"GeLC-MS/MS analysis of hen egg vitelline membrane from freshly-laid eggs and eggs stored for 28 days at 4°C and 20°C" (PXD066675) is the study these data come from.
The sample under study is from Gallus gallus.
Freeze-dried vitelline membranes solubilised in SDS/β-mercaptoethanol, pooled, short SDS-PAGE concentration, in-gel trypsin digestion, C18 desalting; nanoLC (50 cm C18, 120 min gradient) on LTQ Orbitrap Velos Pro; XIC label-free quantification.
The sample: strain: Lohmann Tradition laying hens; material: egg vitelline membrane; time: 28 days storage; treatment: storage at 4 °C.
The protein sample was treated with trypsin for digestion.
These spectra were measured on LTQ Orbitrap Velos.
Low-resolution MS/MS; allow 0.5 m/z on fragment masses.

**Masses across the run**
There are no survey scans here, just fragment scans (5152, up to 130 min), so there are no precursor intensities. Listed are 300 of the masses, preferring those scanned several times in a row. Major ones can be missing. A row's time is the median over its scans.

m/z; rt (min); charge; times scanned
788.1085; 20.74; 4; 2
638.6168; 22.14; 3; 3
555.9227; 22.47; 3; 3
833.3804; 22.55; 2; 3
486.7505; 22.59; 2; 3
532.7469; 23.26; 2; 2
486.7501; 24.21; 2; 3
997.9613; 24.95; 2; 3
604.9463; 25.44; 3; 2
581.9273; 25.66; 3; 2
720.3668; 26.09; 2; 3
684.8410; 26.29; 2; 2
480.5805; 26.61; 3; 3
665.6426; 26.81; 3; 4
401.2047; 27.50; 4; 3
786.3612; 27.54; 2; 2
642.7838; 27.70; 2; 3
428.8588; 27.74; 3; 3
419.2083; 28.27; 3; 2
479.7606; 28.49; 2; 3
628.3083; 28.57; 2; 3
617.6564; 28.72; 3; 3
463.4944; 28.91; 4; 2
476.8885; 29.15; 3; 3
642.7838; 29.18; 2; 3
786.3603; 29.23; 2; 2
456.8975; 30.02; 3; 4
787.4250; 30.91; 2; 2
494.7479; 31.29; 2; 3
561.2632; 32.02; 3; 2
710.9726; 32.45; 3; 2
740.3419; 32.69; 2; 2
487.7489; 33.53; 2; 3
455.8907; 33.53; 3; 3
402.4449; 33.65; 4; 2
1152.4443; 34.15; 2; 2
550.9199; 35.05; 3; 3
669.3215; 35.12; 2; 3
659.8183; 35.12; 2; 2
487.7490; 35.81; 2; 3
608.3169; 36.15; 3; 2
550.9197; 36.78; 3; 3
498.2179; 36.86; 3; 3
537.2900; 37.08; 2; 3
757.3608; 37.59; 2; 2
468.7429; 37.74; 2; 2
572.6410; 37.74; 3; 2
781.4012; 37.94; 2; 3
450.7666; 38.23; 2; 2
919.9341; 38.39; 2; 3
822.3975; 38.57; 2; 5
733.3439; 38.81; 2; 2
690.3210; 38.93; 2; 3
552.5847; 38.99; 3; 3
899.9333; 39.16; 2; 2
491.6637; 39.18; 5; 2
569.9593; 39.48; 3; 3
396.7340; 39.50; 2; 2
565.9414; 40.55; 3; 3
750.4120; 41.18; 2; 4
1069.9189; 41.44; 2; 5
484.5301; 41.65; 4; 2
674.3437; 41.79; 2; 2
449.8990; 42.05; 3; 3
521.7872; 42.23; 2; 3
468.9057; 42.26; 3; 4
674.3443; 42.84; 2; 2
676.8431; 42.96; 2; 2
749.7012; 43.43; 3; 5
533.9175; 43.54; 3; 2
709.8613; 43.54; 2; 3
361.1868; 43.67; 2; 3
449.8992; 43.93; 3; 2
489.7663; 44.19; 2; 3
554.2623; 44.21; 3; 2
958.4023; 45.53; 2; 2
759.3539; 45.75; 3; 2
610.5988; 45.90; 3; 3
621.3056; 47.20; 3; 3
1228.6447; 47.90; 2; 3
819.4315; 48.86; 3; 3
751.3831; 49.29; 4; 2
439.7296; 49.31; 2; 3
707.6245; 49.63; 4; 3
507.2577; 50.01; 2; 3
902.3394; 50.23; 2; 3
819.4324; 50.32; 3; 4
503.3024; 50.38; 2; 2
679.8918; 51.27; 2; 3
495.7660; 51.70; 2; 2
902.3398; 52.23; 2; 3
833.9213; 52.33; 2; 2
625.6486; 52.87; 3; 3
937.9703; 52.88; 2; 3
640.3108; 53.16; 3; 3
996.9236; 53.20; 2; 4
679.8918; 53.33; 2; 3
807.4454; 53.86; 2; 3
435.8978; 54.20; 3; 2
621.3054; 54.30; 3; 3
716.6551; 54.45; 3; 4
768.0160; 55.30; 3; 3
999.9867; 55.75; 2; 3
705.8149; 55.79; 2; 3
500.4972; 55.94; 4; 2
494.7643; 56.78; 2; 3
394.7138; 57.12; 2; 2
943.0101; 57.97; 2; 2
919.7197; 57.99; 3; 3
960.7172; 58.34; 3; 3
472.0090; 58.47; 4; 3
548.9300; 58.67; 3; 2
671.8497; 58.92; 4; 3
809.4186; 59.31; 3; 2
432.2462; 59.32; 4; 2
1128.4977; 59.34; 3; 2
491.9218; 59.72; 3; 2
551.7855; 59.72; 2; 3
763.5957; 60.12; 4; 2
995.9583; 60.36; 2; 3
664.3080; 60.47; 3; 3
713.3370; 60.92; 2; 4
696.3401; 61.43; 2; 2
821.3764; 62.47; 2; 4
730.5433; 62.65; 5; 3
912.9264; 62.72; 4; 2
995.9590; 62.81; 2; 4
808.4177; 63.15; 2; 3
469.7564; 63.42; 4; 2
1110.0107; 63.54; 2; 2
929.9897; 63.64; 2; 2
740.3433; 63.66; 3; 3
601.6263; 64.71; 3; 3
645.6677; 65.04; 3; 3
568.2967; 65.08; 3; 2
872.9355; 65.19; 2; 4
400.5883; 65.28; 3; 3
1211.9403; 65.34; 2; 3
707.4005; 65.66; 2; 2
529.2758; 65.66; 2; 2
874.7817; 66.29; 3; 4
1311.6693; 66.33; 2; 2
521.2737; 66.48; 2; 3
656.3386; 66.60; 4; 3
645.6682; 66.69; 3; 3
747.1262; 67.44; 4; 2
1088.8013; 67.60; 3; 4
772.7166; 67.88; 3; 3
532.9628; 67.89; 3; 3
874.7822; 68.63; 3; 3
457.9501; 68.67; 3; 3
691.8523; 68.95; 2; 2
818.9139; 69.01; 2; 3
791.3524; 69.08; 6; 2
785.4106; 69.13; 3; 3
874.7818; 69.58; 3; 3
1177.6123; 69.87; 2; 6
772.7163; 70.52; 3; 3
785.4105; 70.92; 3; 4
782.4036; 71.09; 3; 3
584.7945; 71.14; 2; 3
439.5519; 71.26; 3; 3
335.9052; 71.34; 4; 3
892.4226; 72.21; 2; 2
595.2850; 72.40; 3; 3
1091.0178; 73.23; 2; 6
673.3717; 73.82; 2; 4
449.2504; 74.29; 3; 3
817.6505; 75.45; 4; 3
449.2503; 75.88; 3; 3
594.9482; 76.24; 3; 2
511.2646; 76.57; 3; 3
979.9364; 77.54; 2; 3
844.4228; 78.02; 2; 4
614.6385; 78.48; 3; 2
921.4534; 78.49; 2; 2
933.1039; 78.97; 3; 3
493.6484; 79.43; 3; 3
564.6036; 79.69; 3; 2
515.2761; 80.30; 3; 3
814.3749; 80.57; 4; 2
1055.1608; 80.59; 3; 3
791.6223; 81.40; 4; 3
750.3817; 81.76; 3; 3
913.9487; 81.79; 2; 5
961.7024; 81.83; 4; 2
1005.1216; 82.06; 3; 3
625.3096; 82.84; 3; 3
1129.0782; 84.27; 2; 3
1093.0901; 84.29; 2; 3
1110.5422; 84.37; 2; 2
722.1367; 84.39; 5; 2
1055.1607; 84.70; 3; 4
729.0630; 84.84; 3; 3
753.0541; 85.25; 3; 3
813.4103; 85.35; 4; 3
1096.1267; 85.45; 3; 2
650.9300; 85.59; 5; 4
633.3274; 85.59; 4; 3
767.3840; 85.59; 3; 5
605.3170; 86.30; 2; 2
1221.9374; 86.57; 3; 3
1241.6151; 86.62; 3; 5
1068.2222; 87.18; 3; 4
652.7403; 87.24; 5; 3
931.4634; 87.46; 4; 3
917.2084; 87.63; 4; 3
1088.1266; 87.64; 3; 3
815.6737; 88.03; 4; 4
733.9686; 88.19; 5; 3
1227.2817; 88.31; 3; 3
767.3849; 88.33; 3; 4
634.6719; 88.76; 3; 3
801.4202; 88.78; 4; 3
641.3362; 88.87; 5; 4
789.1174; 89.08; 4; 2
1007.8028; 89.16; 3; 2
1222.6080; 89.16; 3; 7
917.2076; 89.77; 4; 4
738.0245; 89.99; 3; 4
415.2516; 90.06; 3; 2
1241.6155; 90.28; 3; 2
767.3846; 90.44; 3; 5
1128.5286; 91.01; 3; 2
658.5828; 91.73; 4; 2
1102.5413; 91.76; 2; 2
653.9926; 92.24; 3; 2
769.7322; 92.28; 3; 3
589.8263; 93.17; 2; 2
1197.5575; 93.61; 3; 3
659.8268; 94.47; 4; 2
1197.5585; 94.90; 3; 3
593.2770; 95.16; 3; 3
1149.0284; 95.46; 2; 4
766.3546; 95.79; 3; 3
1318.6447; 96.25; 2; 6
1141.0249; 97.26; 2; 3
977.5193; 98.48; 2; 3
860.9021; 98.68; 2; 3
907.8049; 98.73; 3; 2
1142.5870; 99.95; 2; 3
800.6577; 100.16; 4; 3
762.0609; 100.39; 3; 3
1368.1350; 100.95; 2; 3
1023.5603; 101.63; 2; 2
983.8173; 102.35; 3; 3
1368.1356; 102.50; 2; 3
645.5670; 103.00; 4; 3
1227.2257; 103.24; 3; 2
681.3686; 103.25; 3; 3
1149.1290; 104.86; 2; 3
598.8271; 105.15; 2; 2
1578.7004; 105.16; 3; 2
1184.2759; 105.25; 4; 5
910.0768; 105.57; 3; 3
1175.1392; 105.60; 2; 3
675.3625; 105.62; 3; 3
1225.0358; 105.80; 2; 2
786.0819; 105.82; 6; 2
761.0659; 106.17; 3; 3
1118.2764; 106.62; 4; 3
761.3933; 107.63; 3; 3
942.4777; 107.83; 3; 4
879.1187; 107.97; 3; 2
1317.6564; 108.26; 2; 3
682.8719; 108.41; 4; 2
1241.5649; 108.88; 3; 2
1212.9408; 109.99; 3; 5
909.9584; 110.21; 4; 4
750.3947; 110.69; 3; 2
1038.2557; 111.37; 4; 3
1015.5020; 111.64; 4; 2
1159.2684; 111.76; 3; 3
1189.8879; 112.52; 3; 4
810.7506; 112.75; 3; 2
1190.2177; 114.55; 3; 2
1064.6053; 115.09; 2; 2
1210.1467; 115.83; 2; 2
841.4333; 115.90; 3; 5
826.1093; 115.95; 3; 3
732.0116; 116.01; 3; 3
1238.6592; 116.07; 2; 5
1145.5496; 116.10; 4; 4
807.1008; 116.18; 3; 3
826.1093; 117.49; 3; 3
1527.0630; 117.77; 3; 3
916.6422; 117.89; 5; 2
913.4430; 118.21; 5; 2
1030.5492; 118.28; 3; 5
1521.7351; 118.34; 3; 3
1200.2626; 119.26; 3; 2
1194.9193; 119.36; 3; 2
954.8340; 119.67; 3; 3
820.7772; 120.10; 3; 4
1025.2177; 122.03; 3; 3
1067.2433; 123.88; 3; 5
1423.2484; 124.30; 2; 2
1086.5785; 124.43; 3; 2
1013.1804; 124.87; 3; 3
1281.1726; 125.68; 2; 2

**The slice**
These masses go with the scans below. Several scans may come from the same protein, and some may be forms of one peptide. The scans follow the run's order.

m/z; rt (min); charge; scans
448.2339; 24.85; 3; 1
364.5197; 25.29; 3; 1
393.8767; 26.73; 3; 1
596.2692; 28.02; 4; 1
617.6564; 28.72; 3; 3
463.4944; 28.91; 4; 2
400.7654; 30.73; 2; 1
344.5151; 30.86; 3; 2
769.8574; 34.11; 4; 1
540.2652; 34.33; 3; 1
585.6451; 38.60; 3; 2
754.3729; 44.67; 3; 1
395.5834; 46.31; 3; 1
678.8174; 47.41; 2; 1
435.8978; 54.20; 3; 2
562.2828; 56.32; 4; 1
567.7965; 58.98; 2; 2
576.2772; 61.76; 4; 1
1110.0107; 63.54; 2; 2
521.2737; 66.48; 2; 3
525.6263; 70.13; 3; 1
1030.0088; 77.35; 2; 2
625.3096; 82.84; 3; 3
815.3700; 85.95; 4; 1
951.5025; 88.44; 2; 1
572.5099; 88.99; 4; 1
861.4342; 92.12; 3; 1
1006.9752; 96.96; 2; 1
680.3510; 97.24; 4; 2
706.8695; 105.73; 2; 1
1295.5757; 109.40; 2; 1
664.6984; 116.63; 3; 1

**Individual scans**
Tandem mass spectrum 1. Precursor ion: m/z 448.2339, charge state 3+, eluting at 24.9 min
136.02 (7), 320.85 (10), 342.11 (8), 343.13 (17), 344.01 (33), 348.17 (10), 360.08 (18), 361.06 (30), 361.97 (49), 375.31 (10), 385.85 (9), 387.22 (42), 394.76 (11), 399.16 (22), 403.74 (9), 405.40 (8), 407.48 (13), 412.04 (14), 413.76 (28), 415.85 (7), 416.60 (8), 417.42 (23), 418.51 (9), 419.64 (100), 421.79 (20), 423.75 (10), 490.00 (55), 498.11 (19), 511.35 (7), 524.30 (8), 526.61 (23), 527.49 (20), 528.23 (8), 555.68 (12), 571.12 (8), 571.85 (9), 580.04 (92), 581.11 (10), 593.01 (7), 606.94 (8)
Marked peaks: 399.16 [y3] | 320.85 [y5++] | 580.04 [y9++] | 387.22 [y9+++] | 419.64 [y10+++] | 348.17 [b3] | 136.02 [Imm-Y]
ID: SPYQQVLQHSR (0.98)
Protein: Transforming growth factor-beta-induced protein ig-h3 (O42390)

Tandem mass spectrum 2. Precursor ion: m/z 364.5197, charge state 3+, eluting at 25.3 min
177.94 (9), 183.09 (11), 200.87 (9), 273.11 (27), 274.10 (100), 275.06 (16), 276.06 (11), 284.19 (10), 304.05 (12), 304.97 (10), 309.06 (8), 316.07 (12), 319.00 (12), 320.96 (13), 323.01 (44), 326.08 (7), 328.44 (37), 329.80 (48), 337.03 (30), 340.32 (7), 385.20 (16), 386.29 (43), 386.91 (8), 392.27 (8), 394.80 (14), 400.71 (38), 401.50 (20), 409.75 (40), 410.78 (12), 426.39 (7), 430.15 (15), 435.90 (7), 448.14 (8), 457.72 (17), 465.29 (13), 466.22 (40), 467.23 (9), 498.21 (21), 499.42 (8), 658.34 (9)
Marked peaks: 273.11 [y4++] | 658.34 [y5] | 329.80 [y5++] | 386.29 [y6++] | 466.22 [y7++] | 409.75 [b6++] | 400.71 [b6-H2O++] | 274.10 [y2 or b4++] | 320.96 [b2 or y5-H2O++]
ID: C(cam)C(cam)LLRDVR (0.99)
Protein: WAP four-disulfide core domain 2 (WFDC2, A0A8V0YTD7)

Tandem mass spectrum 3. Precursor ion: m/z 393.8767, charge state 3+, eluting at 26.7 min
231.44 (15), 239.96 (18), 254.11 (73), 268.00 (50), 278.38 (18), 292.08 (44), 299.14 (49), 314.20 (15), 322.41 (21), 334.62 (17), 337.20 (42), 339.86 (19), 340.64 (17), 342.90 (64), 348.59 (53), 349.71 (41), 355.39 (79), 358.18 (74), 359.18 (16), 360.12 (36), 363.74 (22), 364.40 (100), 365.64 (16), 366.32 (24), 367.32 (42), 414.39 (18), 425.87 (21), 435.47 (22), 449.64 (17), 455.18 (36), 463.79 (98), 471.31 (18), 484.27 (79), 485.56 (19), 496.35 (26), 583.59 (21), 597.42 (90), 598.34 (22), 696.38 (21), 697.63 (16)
Marked peaks: 496.35 [y3] | 597.42 [y4] | 299.14 [y4++] | 696.38 [y5] | 348.59 [y5++] | 463.79 [y7++] | 254.11 [b2] | 355.39 [b3] | 484.27 [b4] | 342.90 [b6++] | 292.08 [b5++ or y2-H2O] | 598.34 [y4 isotope]
ID: RPTEVTWYK (0.99)
Protein: Ig mu chain C region (P01875)

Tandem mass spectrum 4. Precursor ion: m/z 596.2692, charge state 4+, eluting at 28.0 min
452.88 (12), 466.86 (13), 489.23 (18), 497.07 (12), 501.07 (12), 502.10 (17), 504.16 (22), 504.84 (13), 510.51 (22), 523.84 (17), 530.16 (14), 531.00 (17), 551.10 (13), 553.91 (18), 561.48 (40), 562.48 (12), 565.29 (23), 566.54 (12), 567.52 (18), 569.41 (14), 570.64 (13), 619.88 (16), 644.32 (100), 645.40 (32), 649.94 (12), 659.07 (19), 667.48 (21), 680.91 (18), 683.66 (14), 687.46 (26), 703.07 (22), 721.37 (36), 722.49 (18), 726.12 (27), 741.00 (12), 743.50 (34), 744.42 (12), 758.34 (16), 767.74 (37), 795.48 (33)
Marked peaks: 561.48 [y4] | 721.37 [y5] | 553.91 [y9++] | 726.12 [y12++] | 795.48 [b6] | 510.51 [b8++] | 667.48 [b11++] | 703.07 [b12++] | 767.74 [b13++] | 562.48 [y4 isotope] | 722.49 [y5 isotope]
ID: RYC(cam)LSDHSC(cam)PGAEKC(cam)C(cam)LLR (0.99)
Protein: WAP four-disulfide core domain 2 (WFDC2, A0A8V0YTD7)

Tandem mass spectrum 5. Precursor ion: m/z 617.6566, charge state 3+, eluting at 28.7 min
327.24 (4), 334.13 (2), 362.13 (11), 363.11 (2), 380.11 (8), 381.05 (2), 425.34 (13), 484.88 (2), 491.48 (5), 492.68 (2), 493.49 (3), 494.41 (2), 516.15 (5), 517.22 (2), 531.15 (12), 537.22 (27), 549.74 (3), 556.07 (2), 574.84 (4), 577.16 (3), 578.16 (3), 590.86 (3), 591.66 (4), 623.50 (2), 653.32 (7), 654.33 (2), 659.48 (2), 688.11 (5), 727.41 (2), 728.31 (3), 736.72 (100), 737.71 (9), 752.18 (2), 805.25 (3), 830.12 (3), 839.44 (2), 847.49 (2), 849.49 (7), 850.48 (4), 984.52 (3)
Marked peaks: 516.15 [y4] | 653.32 [y5] | 327.24 [y5++] | 849.49 [y7] | 425.34 [y7++] | 736.72 [y12++] | 537.22 [y13+++] | 380.11 [b3] | 362.13 [b3-H2O] | 984.52 [b8-H2O] | 363.11 [b3-H2O isotope] | 381.05 [b3 isotope] | 517.22 [y4 isotope] | 654.33 [y5 isotope] | 850.48 [y7 isotope]
ID: ELHPFLQHPVHGFHR (0.99)
Protein: Clusterin (CLU, A0A8V0Y0J2)

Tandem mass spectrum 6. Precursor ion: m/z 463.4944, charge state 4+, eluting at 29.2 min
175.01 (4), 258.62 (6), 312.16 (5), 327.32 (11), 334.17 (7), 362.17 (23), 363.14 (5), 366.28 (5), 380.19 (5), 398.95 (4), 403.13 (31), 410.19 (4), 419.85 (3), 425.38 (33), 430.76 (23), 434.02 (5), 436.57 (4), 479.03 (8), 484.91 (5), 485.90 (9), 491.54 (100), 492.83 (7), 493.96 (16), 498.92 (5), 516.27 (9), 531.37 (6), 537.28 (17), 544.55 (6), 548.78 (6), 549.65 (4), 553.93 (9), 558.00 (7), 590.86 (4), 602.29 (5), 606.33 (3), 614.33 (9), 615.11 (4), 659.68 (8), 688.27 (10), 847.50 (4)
The same neutral mass as scan 5, at another charge and at about the same time. Shared peaks include that scan's b3, y4, y5++, y7++ and y13+++.
Marked peaks: 175.01 [y1] | 312.16 [y2] | 516.27 [y4] | 258.62 [y4++] | 327.32 [y5++] | 425.38 [y7++] | 493.96 [y8++] | 558.00 [y9++] | 614.33 [y10++] | 491.54 [y12+++] | 537.28 [y13+++] | 380.19 [b3] | 362.17 [b3-H2O] | 606.33 [b5-H2O] | 847.50 [b7-H2O] | 363.14 [b3-H2O isotope]
ID: ELHPFLQHPVHGFHR (0.99)
Protein: Clusterin (CLU, A0A8V0Y0J2)

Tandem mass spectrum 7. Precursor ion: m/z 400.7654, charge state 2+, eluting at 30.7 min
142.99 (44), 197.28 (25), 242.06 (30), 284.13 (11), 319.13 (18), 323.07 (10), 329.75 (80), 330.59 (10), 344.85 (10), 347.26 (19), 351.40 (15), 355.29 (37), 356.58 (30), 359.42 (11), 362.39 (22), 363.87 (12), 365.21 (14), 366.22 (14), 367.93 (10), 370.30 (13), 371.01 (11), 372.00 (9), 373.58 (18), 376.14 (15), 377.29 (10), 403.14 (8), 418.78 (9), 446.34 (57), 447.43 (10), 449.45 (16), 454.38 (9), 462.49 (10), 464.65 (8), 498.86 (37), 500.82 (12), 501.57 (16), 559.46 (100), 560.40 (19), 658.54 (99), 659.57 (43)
Marked peaks: 347.26 [y3] | 446.34 [y4] | 559.46 [y5] | 658.54 [y6] | 329.75 [y6++] | 142.99 [b2] | 242.06 [b3] | 355.29 [b4] | 454.38 [b5] | 447.43 [y4 isotope] | 560.40 [y5 isotope] | 659.57 [y6 isotope]
ID: AAVLVTVK (0.98)
Protein: Renin receptor (ATP6AP2, A0A8V0XAH4)

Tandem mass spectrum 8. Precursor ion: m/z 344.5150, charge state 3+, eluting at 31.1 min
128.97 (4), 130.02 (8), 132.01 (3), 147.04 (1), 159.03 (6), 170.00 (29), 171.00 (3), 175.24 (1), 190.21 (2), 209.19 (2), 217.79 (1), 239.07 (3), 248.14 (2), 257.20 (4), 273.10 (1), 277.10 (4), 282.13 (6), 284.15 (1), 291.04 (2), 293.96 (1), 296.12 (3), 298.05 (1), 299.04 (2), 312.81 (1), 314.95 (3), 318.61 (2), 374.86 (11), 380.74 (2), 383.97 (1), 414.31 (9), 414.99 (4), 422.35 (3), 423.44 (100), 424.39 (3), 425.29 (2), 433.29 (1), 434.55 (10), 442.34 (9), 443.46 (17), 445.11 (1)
Marked peaks: 248.14 [y2] | 374.86 [y6++] | 423.44 [y7++] | 443.46 [b7++] | 130.02 [y1-NH3] | 414.31 [y7-H2O++]
ID: WPGEKWTK (0.99)
Protein: Mucin-5AC (A0A8V1A049)

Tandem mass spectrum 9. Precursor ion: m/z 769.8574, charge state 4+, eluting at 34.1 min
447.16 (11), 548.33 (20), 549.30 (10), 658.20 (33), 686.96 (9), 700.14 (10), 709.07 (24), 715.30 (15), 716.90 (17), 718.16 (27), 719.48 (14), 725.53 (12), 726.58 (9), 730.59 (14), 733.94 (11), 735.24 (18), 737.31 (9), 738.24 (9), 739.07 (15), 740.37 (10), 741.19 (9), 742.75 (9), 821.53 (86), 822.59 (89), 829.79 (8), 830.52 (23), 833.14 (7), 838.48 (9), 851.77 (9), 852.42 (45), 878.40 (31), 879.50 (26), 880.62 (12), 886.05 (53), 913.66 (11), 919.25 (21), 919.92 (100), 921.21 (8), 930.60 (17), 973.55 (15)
Marked peaks: 658.20 [y12++] | 821.53 [y15++] | 878.40 [y16++] | 833.14 [y22+++] | 740.37 [b6]
ID: C(cam)C(cam)TTGC(cam)GHVC(cam)KLPTEVRPGLC(cam)PATSTR with an M+1 precursor (0.55)
Protein: WAP four-disulfide core domain 2 (WFDC2, A0A8V0YTD7), if the peptide is right

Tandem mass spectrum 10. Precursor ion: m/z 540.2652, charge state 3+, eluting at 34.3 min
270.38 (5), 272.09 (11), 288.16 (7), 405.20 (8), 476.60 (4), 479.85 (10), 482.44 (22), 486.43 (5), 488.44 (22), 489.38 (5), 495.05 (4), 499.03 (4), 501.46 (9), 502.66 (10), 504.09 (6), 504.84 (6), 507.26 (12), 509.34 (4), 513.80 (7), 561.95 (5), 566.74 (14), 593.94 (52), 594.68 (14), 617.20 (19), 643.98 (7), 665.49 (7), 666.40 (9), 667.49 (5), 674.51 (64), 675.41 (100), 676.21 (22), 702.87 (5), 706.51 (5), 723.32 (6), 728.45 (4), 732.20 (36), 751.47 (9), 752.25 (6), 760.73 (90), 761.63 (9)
Marked peaks: 288.16 [y2] | 593.94 [y10++] | 675.41 [y11++] | 732.20 [y12++] | 488.44 [y12+++] | 760.73 [y13++] | 507.26 [y13+++] | 513.80 [b9++] | 751.47 [y13-H2O++] | 405.20 [a4] | 666.40 [b12++ or y11-H2O++]
ID: VGLYTQC(cam)M(ox)GPAHLR (0.90)
Protein: Slit homolog 2 protein (SLIT2, A0A8V0YDQ7)

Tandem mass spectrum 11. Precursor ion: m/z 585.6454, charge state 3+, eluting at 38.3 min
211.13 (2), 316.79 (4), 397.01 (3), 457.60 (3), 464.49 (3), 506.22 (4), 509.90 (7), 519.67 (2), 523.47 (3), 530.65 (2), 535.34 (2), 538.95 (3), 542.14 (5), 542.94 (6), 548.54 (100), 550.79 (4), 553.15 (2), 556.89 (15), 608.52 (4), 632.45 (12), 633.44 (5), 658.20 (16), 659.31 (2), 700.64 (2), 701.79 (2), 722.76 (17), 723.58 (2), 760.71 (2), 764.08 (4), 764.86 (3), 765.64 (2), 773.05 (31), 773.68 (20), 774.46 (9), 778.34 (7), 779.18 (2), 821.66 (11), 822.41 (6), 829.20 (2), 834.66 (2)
Marked peaks: 535.34 [y5] | 632.45 [y6] | 608.52 [y11++] | 658.20 [y12++] | 722.76 [y13++] | 773.05 [y14++] | 821.66 [y15++] | 211.13 [b2] | 633.44 [y6 isotope]
ID: LPTEVRPGLC(cam)PATSTR (0.99)
Protein: WAP four-disulfide core domain 2 (WFDC2, A0A8V0YTD7)

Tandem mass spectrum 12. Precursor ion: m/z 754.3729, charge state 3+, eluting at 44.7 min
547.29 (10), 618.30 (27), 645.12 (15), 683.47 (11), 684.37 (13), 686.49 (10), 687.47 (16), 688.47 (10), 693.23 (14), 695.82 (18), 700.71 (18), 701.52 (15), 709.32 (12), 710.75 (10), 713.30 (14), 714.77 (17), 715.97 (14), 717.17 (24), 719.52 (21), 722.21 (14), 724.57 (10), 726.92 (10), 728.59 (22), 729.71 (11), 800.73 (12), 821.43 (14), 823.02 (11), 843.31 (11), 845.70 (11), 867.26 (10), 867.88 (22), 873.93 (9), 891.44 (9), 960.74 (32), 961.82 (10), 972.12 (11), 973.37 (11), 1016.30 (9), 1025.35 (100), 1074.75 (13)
Marked peaks: 547.29 [y5] | 618.30 [y6] | 645.12 [y12++] | 960.74 [y18++] | 1025.35 [y19++] | 1074.75 [y20++] | 973.37 [b9] | 972.12 [b18++]
ID: IVEGEC(pam)GLTGKEEVQAEVGSR (0.70)
Protein: Polymeric immunoglobulin receptor (PIGR, A0A8V1ACV0), if the peptide is right

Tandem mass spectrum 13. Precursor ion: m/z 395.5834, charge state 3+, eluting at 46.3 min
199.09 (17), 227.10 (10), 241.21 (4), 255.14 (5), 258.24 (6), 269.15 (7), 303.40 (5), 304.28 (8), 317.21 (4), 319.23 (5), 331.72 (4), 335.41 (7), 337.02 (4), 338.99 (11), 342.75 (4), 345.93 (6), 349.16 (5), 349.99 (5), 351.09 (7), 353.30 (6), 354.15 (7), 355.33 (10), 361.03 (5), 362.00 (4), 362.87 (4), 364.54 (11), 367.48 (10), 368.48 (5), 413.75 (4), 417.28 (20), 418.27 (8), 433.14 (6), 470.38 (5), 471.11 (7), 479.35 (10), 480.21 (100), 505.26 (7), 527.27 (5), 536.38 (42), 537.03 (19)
Marked peaks: 304.28 [y2] | 417.28 [y3] | 480.21 [y8++] | 536.38 [y9++] | 227.10 [b2] | 199.09 [a2]
ID: ILNKLSVLER (0.95)
Protein: Angiotensin-converting enzyme (ACE, Q10751)

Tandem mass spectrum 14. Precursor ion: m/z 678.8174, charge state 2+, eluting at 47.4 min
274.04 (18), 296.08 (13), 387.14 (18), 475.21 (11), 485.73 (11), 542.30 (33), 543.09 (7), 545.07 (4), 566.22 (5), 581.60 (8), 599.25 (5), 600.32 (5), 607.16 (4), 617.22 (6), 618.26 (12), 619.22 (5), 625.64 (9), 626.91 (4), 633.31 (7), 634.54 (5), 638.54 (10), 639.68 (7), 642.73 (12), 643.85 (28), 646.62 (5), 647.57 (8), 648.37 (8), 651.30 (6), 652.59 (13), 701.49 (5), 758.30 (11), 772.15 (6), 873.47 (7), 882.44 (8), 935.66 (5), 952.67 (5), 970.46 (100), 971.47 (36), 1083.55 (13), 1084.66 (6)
Marked peaks: 475.21 [y4] | 758.30 [y7] | 873.47 [y8] | 970.46 [y9] | 485.73 [y9++] | 1083.55 [y10] | 542.30 [y10++] | 274.04 [b2] | 387.14 [b3] | 599.25 [b5] | 882.44 [b8] | 971.47 [y9 isotope] | 1084.66 [y10 isotope]
ID: LC(cam)LPDGPEPC(cam)AK (0.99)
Protein: Uromodulin (UMOD, A0A8V0ZX78)

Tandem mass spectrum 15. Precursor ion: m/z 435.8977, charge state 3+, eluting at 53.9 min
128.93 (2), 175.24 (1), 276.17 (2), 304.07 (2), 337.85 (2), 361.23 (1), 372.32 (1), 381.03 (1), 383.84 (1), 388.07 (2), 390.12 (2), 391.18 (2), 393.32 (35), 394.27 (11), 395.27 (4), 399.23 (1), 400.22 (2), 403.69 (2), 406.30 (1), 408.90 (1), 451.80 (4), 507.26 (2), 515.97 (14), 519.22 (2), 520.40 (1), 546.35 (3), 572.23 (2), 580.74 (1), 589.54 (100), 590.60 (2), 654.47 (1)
Marked peaks: 546.35 [y4] | 451.80 [y7++] | 515.97 [y8++] | 589.54 [y9++] | 393.32 [y9+++]
ID: GAFQDLKELER (0.99)
Protein: Slit homolog 2 protein (SLIT2, A0A8V0YDQ7)

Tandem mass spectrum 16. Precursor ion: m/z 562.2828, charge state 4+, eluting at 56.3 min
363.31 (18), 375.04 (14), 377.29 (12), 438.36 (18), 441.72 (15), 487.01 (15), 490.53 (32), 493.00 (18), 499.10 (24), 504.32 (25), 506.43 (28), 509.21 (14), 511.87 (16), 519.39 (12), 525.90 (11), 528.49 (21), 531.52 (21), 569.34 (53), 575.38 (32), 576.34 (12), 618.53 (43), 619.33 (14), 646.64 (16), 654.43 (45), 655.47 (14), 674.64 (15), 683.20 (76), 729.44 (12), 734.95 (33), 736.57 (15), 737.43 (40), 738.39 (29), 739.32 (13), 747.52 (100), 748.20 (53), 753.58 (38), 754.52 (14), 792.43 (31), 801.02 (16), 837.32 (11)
Marked peaks: 504.32 [y4] | 575.38 [y5] | 747.52 [y7] | 438.36 [y8++] | 511.87 [y9++] | 618.53 [y11++] | 683.20 [y12++] | 654.43 [b6] | 753.58 [b7] | 377.29 [b7++] | 506.43 [b9++] | 801.02 [b14++] | 729.44 [y7-H2O] | 576.34 [y5 isotope] | 655.47 [b6 isotope] | 754.52 [b7 isotope]
ID: KFYTGGVEEVNFKTAAEEAR (0.99)
Protein: Ovalbumin-related protein Y (SERPINB14B, P01014)

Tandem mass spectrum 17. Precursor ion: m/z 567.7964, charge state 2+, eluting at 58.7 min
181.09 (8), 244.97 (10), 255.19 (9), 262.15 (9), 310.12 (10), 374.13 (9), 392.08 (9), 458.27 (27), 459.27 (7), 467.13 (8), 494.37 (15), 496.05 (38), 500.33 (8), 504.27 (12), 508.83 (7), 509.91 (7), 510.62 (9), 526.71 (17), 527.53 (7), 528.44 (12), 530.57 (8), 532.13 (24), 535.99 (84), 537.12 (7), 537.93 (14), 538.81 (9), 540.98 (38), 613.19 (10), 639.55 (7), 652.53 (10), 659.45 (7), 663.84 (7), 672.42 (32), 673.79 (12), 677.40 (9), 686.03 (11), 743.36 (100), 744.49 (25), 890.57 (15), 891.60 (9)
Marked peaks: 262.15 [y2] | 458.27 [y4] | 672.42 [y6] | 743.36 [y7] | 890.57 [y8] | 494.37 [y9++] | 244.97 [b2] | 392.08 [b3] | 677.40 [b6] | 374.13 [b3-H2O] | 659.45 [b6-H2O] | 459.27 [y4 isotope] | 744.49 [y7 isotope] | 891.60 [y8 isotope]
ID: M(ox)PFALTPVDK (0.99)
Protein: Uromodulin (UMOD, A0A8V0ZX78)

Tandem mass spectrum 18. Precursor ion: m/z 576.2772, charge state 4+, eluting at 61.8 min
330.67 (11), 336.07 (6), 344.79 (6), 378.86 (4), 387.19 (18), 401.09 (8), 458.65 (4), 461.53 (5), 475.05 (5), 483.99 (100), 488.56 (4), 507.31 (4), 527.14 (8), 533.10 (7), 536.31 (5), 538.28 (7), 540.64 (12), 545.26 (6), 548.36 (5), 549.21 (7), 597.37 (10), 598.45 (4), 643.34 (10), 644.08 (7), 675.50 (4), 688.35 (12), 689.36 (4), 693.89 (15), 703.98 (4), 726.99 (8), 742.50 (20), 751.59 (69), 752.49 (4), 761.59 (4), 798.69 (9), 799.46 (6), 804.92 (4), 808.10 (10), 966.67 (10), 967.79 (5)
Marked peaks: 507.31 [y4] | 643.34 [y11++] | 693.89 [y12++] | 751.59 [y13++] | 808.10 [y14++] | 688.35 [b6] | 344.79 [b6++] | 401.09 [b7++] | 742.50 [y13-H2O++] | 689.36 [b6 isotope]
ID: SGC(cam)RNIIDTYGKIDSDFQGR (0.90)
Protein: Polymeric immunoglobulin receptor (PIGR, A0A8V1ACV0)

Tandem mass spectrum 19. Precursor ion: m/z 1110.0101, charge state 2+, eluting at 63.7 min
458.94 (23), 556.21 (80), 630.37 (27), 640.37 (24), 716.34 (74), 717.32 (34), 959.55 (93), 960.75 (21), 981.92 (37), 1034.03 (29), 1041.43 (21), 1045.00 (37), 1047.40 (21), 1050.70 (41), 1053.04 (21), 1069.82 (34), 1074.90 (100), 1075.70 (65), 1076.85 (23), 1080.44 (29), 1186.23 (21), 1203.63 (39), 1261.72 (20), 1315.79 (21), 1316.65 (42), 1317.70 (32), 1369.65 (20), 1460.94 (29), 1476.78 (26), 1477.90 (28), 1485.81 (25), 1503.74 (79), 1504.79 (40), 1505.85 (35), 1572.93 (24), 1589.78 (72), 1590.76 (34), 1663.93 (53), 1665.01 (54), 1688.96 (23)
Marked peaks: 556.21 [y5] | 716.34 [y6] | 959.55 [y8] | 1203.63 [y10] | 1316.65 [y11] | 1476.78 [y12] | 1589.78 [y13] | 1688.96 [y14] | 981.92 [y16++] | 1074.90 [y18++] | 630.37 [b6] | 1503.74 [b13] | 1485.81 [b13-H2O] | 717.32 [y6 isotope] | 1317.70 [y11 isotope] | 1477.90 [y12 isotope] | 1504.79 [b13 isotope] | 1590.76 [y13 isotope]
ID: AGEC(cam)LVLC(cam)LEDKDC(cam)PPSQK (0.99)
Protein: WAP four-disulfide core domain 2 (WFDC2, A0A8V0YTD7)

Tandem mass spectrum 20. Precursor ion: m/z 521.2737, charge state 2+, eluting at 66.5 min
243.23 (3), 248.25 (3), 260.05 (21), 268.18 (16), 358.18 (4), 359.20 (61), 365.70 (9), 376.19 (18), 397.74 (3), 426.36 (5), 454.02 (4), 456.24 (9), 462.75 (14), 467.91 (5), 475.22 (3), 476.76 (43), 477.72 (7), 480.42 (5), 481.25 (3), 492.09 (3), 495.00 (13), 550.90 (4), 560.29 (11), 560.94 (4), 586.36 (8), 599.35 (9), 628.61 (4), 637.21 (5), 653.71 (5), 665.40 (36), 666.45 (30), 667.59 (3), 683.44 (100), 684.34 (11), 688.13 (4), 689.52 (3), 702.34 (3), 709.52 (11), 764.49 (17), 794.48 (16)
Marked peaks: 248.25 [y3] | 376.19 [y4] | 586.36 [y6] | 683.44 [y7] | 260.05 [b2] | 359.20 [b3] | 456.24 [b4] | 794.48 [b7] | 358.18 [y4-H2O] | 665.40 [y7-H2O] | 764.49 [y8-H2O] | 684.34 [y7 isotope]
ID: VC(cam)VPPLQGTA (0.99)
Protein: WAP four-disulfide core domain 2 (WFDC2, A0A8V0YTD7)

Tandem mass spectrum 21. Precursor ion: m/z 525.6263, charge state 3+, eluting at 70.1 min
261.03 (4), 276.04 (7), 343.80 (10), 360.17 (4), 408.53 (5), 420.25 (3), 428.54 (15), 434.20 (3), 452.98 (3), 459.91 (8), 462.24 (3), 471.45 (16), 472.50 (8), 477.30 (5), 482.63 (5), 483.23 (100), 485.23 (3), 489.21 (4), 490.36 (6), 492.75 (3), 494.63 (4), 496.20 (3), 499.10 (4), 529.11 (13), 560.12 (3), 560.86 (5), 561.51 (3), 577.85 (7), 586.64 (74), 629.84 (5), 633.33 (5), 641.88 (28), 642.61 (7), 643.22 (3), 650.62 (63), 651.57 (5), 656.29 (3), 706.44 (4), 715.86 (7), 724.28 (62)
Compared with scan 15, this peptide measures about 269.19 Da heavier. Shifted by that mass, divided by the ion's charge: scan 15's y7++ to 586.64 (y9++ here), y8++ to 650.62 (y10++ here), y9++ to 724.28 (y11++ here), y9+++ to 483.23 (y11+++ here).
Marked peaks: 343.80 [y5++] | 529.11 [y8++] | 586.64 [y9++] | 650.62 [y10++] | 724.28 [y11++] | 483.23 [y11+++] | 276.04 [b3]
ID: GAFQDLKELERLR (0.99)
Protein: Slit homolog 2 protein (SLIT2, A0A8V0YDQ7)

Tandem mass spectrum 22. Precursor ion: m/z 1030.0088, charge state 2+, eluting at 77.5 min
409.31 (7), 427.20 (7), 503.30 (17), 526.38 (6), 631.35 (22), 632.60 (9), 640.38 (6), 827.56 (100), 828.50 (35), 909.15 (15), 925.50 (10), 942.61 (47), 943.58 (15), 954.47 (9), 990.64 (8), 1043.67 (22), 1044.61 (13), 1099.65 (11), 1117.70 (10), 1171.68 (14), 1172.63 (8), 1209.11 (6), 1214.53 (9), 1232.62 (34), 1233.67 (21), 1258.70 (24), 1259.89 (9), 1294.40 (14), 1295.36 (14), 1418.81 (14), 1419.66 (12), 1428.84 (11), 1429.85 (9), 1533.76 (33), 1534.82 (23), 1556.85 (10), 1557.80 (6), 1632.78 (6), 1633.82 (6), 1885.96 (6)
Marked peaks: 503.30 [y4] | 631.35 [y5] | 827.56 [y7] | 942.61 [y8] | 1043.67 [y9] | 1171.68 [y10] | 1258.70 [y11] | 1418.81 [y12] | 1533.76 [y13] | 1632.78 [y14] | 909.15 [y16++] | 427.20 [b4] | 526.38 [b5] | 1117.70 [b10] | 1232.62 [b11] | 1428.84 [b13] | 1556.85 [b14] | 925.50 [y8-NH3] | 409.31 [b4-H2O] | 1099.65 [b10-H2O] | 1214.53 [b11-H2O] | 828.50 [y7 isotope] | 943.58 [y8 isotope] | 1044.61 [y9 isotope] | 1172.63 [y10 isotope] | 1233.67 [b11 isotope] | 1259.89 [y11 isotope] | 1419.66 [y12 isotope] | 1429.85 [b13 isotope] | 1534.82 [y13 isotope] | 1557.80 [b14 isotope] | 1633.82 [y14 isotope]
ID: EILAVDC(cam)SQTDPVQSQLR (0.99)
Protein: Clusterin (CLU, A0A8V0Y0J2)

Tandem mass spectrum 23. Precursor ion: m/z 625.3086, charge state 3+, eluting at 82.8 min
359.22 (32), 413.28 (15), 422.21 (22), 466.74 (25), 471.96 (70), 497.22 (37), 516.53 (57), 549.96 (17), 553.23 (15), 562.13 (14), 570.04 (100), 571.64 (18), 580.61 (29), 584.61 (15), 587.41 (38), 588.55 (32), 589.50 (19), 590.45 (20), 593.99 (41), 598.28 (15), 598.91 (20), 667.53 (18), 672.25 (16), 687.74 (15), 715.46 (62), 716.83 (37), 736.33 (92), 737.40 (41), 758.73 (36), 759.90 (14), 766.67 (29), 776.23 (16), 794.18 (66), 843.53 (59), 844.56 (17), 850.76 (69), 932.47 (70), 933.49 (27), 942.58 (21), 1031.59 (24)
Marked peaks: 359.22 [y3] | 587.41 [y5] | 715.46 [y6] | 843.53 [y7] | 422.21 [y7++] | 942.58 [y8] | 471.96 [y8++] | 570.04 [y10++] | 736.33 [b6] | 932.47 [b8] | 466.74 [b8++] | 1031.59 [b9] | 516.53 [b9++] | 580.61 [b10++] | 758.73 [b13++] | 794.18 [b14++] | 850.76 [b15++] | 737.40 [b6 isotope] | 844.56 [y7 isotope] | 933.49 [b8 isotope]
ID: M(ox)EC(cam)GLEPVVQQDIAIR (0.90)
Protein: Ig mu chain C region (P01875)

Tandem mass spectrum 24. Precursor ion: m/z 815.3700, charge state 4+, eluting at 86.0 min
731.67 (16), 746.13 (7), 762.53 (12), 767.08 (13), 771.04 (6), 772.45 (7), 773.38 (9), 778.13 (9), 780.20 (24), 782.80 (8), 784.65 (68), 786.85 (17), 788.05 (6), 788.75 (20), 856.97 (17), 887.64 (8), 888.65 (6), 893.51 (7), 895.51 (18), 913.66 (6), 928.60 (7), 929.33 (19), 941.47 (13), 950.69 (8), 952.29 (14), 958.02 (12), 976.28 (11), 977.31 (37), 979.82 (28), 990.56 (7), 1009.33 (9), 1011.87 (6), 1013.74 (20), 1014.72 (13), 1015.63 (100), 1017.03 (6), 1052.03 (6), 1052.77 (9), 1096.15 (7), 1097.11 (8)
Marked peaks: none made
ID: unknown

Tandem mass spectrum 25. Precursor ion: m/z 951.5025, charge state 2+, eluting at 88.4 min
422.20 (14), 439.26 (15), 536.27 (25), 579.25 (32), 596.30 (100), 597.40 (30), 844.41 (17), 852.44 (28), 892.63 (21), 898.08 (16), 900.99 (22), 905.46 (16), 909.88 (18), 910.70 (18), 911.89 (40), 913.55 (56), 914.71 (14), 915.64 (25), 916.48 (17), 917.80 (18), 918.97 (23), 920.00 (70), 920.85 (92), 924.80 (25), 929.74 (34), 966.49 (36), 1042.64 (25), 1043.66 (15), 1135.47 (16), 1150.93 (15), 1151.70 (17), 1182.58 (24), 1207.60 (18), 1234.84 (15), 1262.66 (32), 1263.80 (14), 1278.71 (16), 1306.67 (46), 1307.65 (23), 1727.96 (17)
Marked peaks: 596.30 [y5] | 913.55 [y8] | 1042.64 [y9] | 852.44 [y15++] | 900.99 [y16++] | 1207.60 [b11] | 1306.67 [b12] | 1727.96 [b16] | 1278.71 [a12] | 597.40 [y5 isotope] | 914.71 [y8 isotope] | 1043.66 [y9 isotope] | 1307.65 [b12 isotope]
ID: TPPFGGFREAFVPPVQR (0.90)
Protein: Clusterin (CLU, A0A8V0Y0J2)

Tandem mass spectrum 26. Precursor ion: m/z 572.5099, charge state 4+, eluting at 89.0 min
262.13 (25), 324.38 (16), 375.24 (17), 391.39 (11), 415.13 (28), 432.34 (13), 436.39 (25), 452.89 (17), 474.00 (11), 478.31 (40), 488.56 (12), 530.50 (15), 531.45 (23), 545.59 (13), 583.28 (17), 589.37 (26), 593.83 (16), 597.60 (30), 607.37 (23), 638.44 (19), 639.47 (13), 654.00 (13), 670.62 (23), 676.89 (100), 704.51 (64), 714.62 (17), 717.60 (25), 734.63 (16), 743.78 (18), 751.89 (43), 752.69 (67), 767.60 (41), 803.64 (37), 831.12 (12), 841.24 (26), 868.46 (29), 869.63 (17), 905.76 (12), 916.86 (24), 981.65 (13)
Marked peaks: 262.13 [y2] | 391.39 [y3] | 478.31 [y4] | 607.37 [y5] | 868.46 [y8] | 981.65 [y9] | 831.12 [y15++] | 597.60 [b11++] | 654.00 [b12++] | 436.39 [b12+++] | 767.60 [b15++] | 841.24 [b16++] | 905.76 [b17++] | 589.37 [y5-H2O] | 415.13 [b4-H2O] | 869.63 [y8 isotope]
ID: M(ox)LDGGHGAWDHLLGGFESESR (0.98)
Protein: Clusterin (CLU, A0A8V0Y0J2)

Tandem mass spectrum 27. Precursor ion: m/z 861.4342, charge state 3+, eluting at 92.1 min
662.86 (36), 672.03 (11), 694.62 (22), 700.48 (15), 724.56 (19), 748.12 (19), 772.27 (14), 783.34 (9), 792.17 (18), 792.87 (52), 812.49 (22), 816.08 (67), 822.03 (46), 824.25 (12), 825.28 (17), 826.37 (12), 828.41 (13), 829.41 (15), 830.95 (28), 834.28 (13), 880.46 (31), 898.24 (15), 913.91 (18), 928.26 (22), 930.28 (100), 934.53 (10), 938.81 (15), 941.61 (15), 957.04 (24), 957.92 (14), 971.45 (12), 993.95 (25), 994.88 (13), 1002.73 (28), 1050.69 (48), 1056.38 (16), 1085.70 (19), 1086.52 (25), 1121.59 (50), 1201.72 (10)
Marked peaks: 828.41 [y8] | 672.03 [b14++] | 772.27 [b16++] | 1085.70 [b23++] | 1121.59 [b24++] | 783.34 [b8-H2O] | 662.86 [b14-H2O++] | 941.61 [y9 or b10-H2O]
ID: SVDRASGKASAVNVSLVLADSAAAC(cam)Y (0.90)
Protein: Ig mu chain C region (P01875)

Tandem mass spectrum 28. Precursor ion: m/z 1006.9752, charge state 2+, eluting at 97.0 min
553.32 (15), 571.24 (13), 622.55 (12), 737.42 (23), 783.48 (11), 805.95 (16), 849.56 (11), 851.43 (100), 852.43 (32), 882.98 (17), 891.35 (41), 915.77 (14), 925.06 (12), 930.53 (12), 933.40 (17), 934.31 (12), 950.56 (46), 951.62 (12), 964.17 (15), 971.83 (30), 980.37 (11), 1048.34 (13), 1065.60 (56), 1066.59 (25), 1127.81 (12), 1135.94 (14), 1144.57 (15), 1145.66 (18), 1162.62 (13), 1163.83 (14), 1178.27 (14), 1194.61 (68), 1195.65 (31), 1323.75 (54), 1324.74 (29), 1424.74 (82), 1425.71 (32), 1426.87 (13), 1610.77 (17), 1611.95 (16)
Marked peaks: 622.55 [y5] | 737.42 [y6] | 851.43 [y7] | 950.56 [y8] | 1065.60 [y9] | 1194.61 [y10] | 1323.75 [y11] | 1424.74 [y12] | 1610.77 [y13] | 805.95 [y13++] | 849.56 [y14++] | 1162.62 [b10] | 571.24 [b5-H2O] | 930.53 [b8-H2O] | 1144.57 [b10-H2O] | 852.43 [y7 isotope] | 951.62 [y8 isotope] | 1066.59 [y9 isotope] | 1195.65 [y10 isotope] | 1324.74 [y11 isotope] | 1425.71 [y12 isotope] | 1611.95 [y13 isotope]
ID: LTTSWTEEDVNDNTLFK (0.99)
Protein: Follistatin (FST, Q90844)

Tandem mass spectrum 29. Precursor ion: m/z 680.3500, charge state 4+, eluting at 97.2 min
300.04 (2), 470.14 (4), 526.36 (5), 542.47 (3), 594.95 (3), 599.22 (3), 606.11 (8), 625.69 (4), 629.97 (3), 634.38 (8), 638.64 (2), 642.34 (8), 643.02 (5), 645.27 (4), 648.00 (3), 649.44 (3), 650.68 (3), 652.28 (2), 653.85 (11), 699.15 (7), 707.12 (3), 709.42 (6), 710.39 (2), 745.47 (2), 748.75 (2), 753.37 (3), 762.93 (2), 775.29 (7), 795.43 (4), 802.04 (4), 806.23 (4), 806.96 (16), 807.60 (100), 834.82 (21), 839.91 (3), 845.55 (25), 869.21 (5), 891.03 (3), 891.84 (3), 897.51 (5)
Marked peaks: 709.42 [y6] | 897.51 [y8] | 834.82 [y16++] | 891.03 [y17++] | 845.55 [y24+++] | 300.04 [b4] | 710.39 [y6 isotope]
ID: GGANPGFHEAIGDVLSLSVSTPSHLQK (0.99)
Protein: Angiotensin-converting enzyme (ACE, Q10751)

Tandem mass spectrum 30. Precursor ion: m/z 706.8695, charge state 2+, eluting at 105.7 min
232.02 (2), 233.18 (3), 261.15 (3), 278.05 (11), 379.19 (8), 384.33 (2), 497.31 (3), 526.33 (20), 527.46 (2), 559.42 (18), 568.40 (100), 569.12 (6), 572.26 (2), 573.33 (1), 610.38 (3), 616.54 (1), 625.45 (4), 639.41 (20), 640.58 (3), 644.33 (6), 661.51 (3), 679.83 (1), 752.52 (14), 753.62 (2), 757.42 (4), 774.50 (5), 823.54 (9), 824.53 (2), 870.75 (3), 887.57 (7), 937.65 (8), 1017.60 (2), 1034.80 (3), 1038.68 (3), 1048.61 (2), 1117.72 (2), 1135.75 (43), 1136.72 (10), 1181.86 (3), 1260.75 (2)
Marked peaks: 379.19 [y3] | 526.33 [y4] | 639.41 [y5] | 752.52 [y6] | 823.54 [y7] | 937.65 [y8] | 1038.68 [y9] | 1135.75 [y10] | 568.40 [y10++] | 625.45 [y11++] | 278.05 [b2] | 661.51 [b6] | 774.50 [b7] | 887.57 [b8] | 1034.80 [b9] | 1181.86 [b10] | 1117.72 [y10-H2O] | 559.42 [y10-H2O++] | 261.15 [b2-NH3] | 644.33 [b6-NH3] | 757.42 [b7-NH3] | 1017.60 [b9-NH3] | 527.46 [y4 isotope] | 640.58 [y5 isotope] | 753.62 [y6 isotope] | 824.53 [y7 isotope] | 1136.72 [y10 isotope]
ID: YNPTNAILFFGR (0.99)
Protein: Ovalbumin-related protein Y (SERPINB14B, P01014)

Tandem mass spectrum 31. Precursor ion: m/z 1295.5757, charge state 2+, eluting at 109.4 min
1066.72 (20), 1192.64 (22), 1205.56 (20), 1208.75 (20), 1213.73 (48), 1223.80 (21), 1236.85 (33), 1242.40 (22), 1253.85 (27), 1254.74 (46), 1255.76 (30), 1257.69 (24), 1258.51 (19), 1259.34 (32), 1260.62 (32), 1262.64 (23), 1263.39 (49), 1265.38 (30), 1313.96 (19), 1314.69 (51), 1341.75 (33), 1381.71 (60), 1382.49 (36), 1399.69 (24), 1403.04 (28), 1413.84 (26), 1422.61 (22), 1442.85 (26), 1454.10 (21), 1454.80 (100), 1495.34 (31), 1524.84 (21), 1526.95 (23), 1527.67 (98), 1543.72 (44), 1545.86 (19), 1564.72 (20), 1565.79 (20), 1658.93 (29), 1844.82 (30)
Marked peaks: 1066.72 [y9] | 1213.73 [y10] | 1314.69 [y11] | 1442.85 [y13] | 1543.72 [y14] | 1658.93 [y15] | 1844.82 [y16] | 1205.56 [b11] | 1524.84 [b14]
ID: ISVTESEWDTGATFSC(cam)VVEGEMR (0.90)
Protein: Ig mu chain C region (P01875)

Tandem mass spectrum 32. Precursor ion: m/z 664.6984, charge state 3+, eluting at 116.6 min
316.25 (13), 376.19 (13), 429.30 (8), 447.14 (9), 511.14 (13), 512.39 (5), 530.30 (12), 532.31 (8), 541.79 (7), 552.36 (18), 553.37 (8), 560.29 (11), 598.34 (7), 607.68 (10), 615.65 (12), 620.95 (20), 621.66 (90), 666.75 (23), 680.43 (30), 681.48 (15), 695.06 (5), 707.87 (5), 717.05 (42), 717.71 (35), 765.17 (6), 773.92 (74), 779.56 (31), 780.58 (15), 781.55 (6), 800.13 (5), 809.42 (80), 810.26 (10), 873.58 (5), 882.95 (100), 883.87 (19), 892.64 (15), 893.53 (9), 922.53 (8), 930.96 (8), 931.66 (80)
Marked peaks: 552.36 [y4] | 680.43 [y5] | 779.56 [y6] | 892.64 [y7] | 511.14 [y8++] | 666.75 [y11++] | 717.05 [y12++] | 773.92 [y13++] | 809.42 [y14++] | 882.95 [y15++] | 930.96 [y16++] | 376.19 [b3] | 560.29 [b5] | 607.68 [b11++] | 707.87 [y12-H2O++] | 800.13 [y14-H2O++] | 873.58 [y15-H2O++] | 541.79 [b10-H2O++] | 598.34 [b11-H2O++] | 532.31 [a5] | 429.30 [b8++ or b4-H2O] | 447.14 [b4 or y7++] | 553.37 [y4 isotope] | 681.48 [y5 isotope] | 780.58 [y6 isotope] | 893.53 [y7 isotope]
ID: MPFALTPVDKLVQFMVR (0.99)
Protein: Uromodulin (UMOD, A0A8V0ZX78)

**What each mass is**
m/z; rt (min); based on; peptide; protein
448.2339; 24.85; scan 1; SPYQQVLQHSR; Transforming growth factor-beta-induced protein ig-h3 (O42390)
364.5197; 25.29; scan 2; C(cam)C(cam)LLRDVR; WFDC2
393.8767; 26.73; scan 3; RPTEVTWYK; Ig mu chain C region (P01875)
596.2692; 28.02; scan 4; RYC(cam)LSDHSC(cam)PGAEKC(cam)C(cam)LLR; WFDC2
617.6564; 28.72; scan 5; ELHPFLQHPVHGFHR; CLU
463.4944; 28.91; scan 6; ELHPFLQHPVHGFHR; CLU
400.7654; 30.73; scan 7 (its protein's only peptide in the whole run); AAVLVTVK; ATP6AP2 (rests on one peptide)
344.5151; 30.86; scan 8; WPGEKWTK; Mucin-5AC (A0A8V1A049)
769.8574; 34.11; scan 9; C(cam)C(cam)TTGC(cam)GHVC(cam)KLPTEVRPGLC(cam)PATSTR with an M+1 precursor (uncertain); WFDC2, if the peptide is right
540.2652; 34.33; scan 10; VGLYTQC(cam)M(ox)GPAHLR; SLIT2
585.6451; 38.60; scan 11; LPTEVRPGLC(cam)PATSTR; WFDC2
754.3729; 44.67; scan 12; IVEGEC(pam)GLTGKEEVQAEVGSR (uncertain); PIGR, if the peptide is right
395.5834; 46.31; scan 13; ILNKLSVLER; ACE
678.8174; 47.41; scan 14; LC(cam)LPDGPEPC(cam)AK; UMOD
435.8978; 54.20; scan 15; GAFQDLKELER; SLIT2
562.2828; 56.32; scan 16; KFYTGGVEEVNFKTAAEEAR; SERPINB14B
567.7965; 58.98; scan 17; M(ox)PFALTPVDK; UMOD
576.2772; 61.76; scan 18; SGC(cam)RNIIDTYGKIDSDFQGR; PIGR
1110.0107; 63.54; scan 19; AGEC(cam)LVLC(cam)LEDKDC(cam)PPSQK; WFDC2
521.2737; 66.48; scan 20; VC(cam)VPPLQGTA; WFDC2
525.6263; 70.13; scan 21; GAFQDLKELERLR; SLIT2
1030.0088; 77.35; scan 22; EILAVDC(cam)SQTDPVQSQLR; CLU
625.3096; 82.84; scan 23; M(ox)EC(cam)GLEPVVQQDIAIR; Ig mu chain C region (P01875)
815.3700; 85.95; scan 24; unknown; -
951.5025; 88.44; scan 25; TPPFGGFREAFVPPVQR; CLU
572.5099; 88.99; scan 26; M(ox)LDGGHGAWDHLLGGFESESR; CLU
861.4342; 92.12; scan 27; SVDRASGKASAVNVSLVLADSAAAC(cam)Y; Ig mu chain C region (P01875)
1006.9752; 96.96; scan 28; LTTSWTEEDVNDNTLFK; FST
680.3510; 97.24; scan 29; GGANPGFHEAIGDVLSLSVSTPSHLQK; ACE
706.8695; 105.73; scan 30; YNPTNAILFFGR; SERPINB14B
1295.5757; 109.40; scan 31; ISVTESEWDTGATFSC(cam)VVEGEMR; Ig mu chain C region (P01875)
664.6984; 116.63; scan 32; MPFALTPVDKLVQFMVR; UMOD

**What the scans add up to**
- Scans 2, 4, 11, 19 and 20: 5 peptides of WAP four-disulfide core domain 2 (WFDC2, A0A8V0YTD7). These scans cover residues 75-96, 230-264 and 273-282 of its 282 residues. Scan 9 may belong here too.
- Scans 3, 23, 27 and 31: 4 peptides of Ig mu chain C region (P01875). These scans cover residues 142-150, 175-197, 203-218 and 421-446 of its 446 residues.
- Scans 5, 6, 22, 25 and 26: 4 peptides of Clusterin (CLU, A0A8V0Y0J2). These scans cover residues 258-274, 287-301, 309-329 and 360-377 of its 503 residues.
- Scans 10, 15 and 21: 3 peptides of Slit homolog 2 protein (SLIT2, A0A8V0YDQ7). These scans cover residues 96-108 and 229-242 of its 1513 residues.
- Scans 13 and 29: 2 peptides of Angiotensin-converting enzyme (ACE, Q10751). These scans cover residues 396-422 and 706-715 of its 1281 residues.
- Scans 14, 17 and 32: 3 peptides of Uromodulin (UMOD, A0A8V0ZX78). These scans cover residues 194-210 and 327-338 of its 419 residues.
- Scans 16 and 30: 2 peptides of Ovalbumin-related protein Y (SERPINB14B, P01014). These scans cover residues 124-143 and 373-384 of its 388 residues.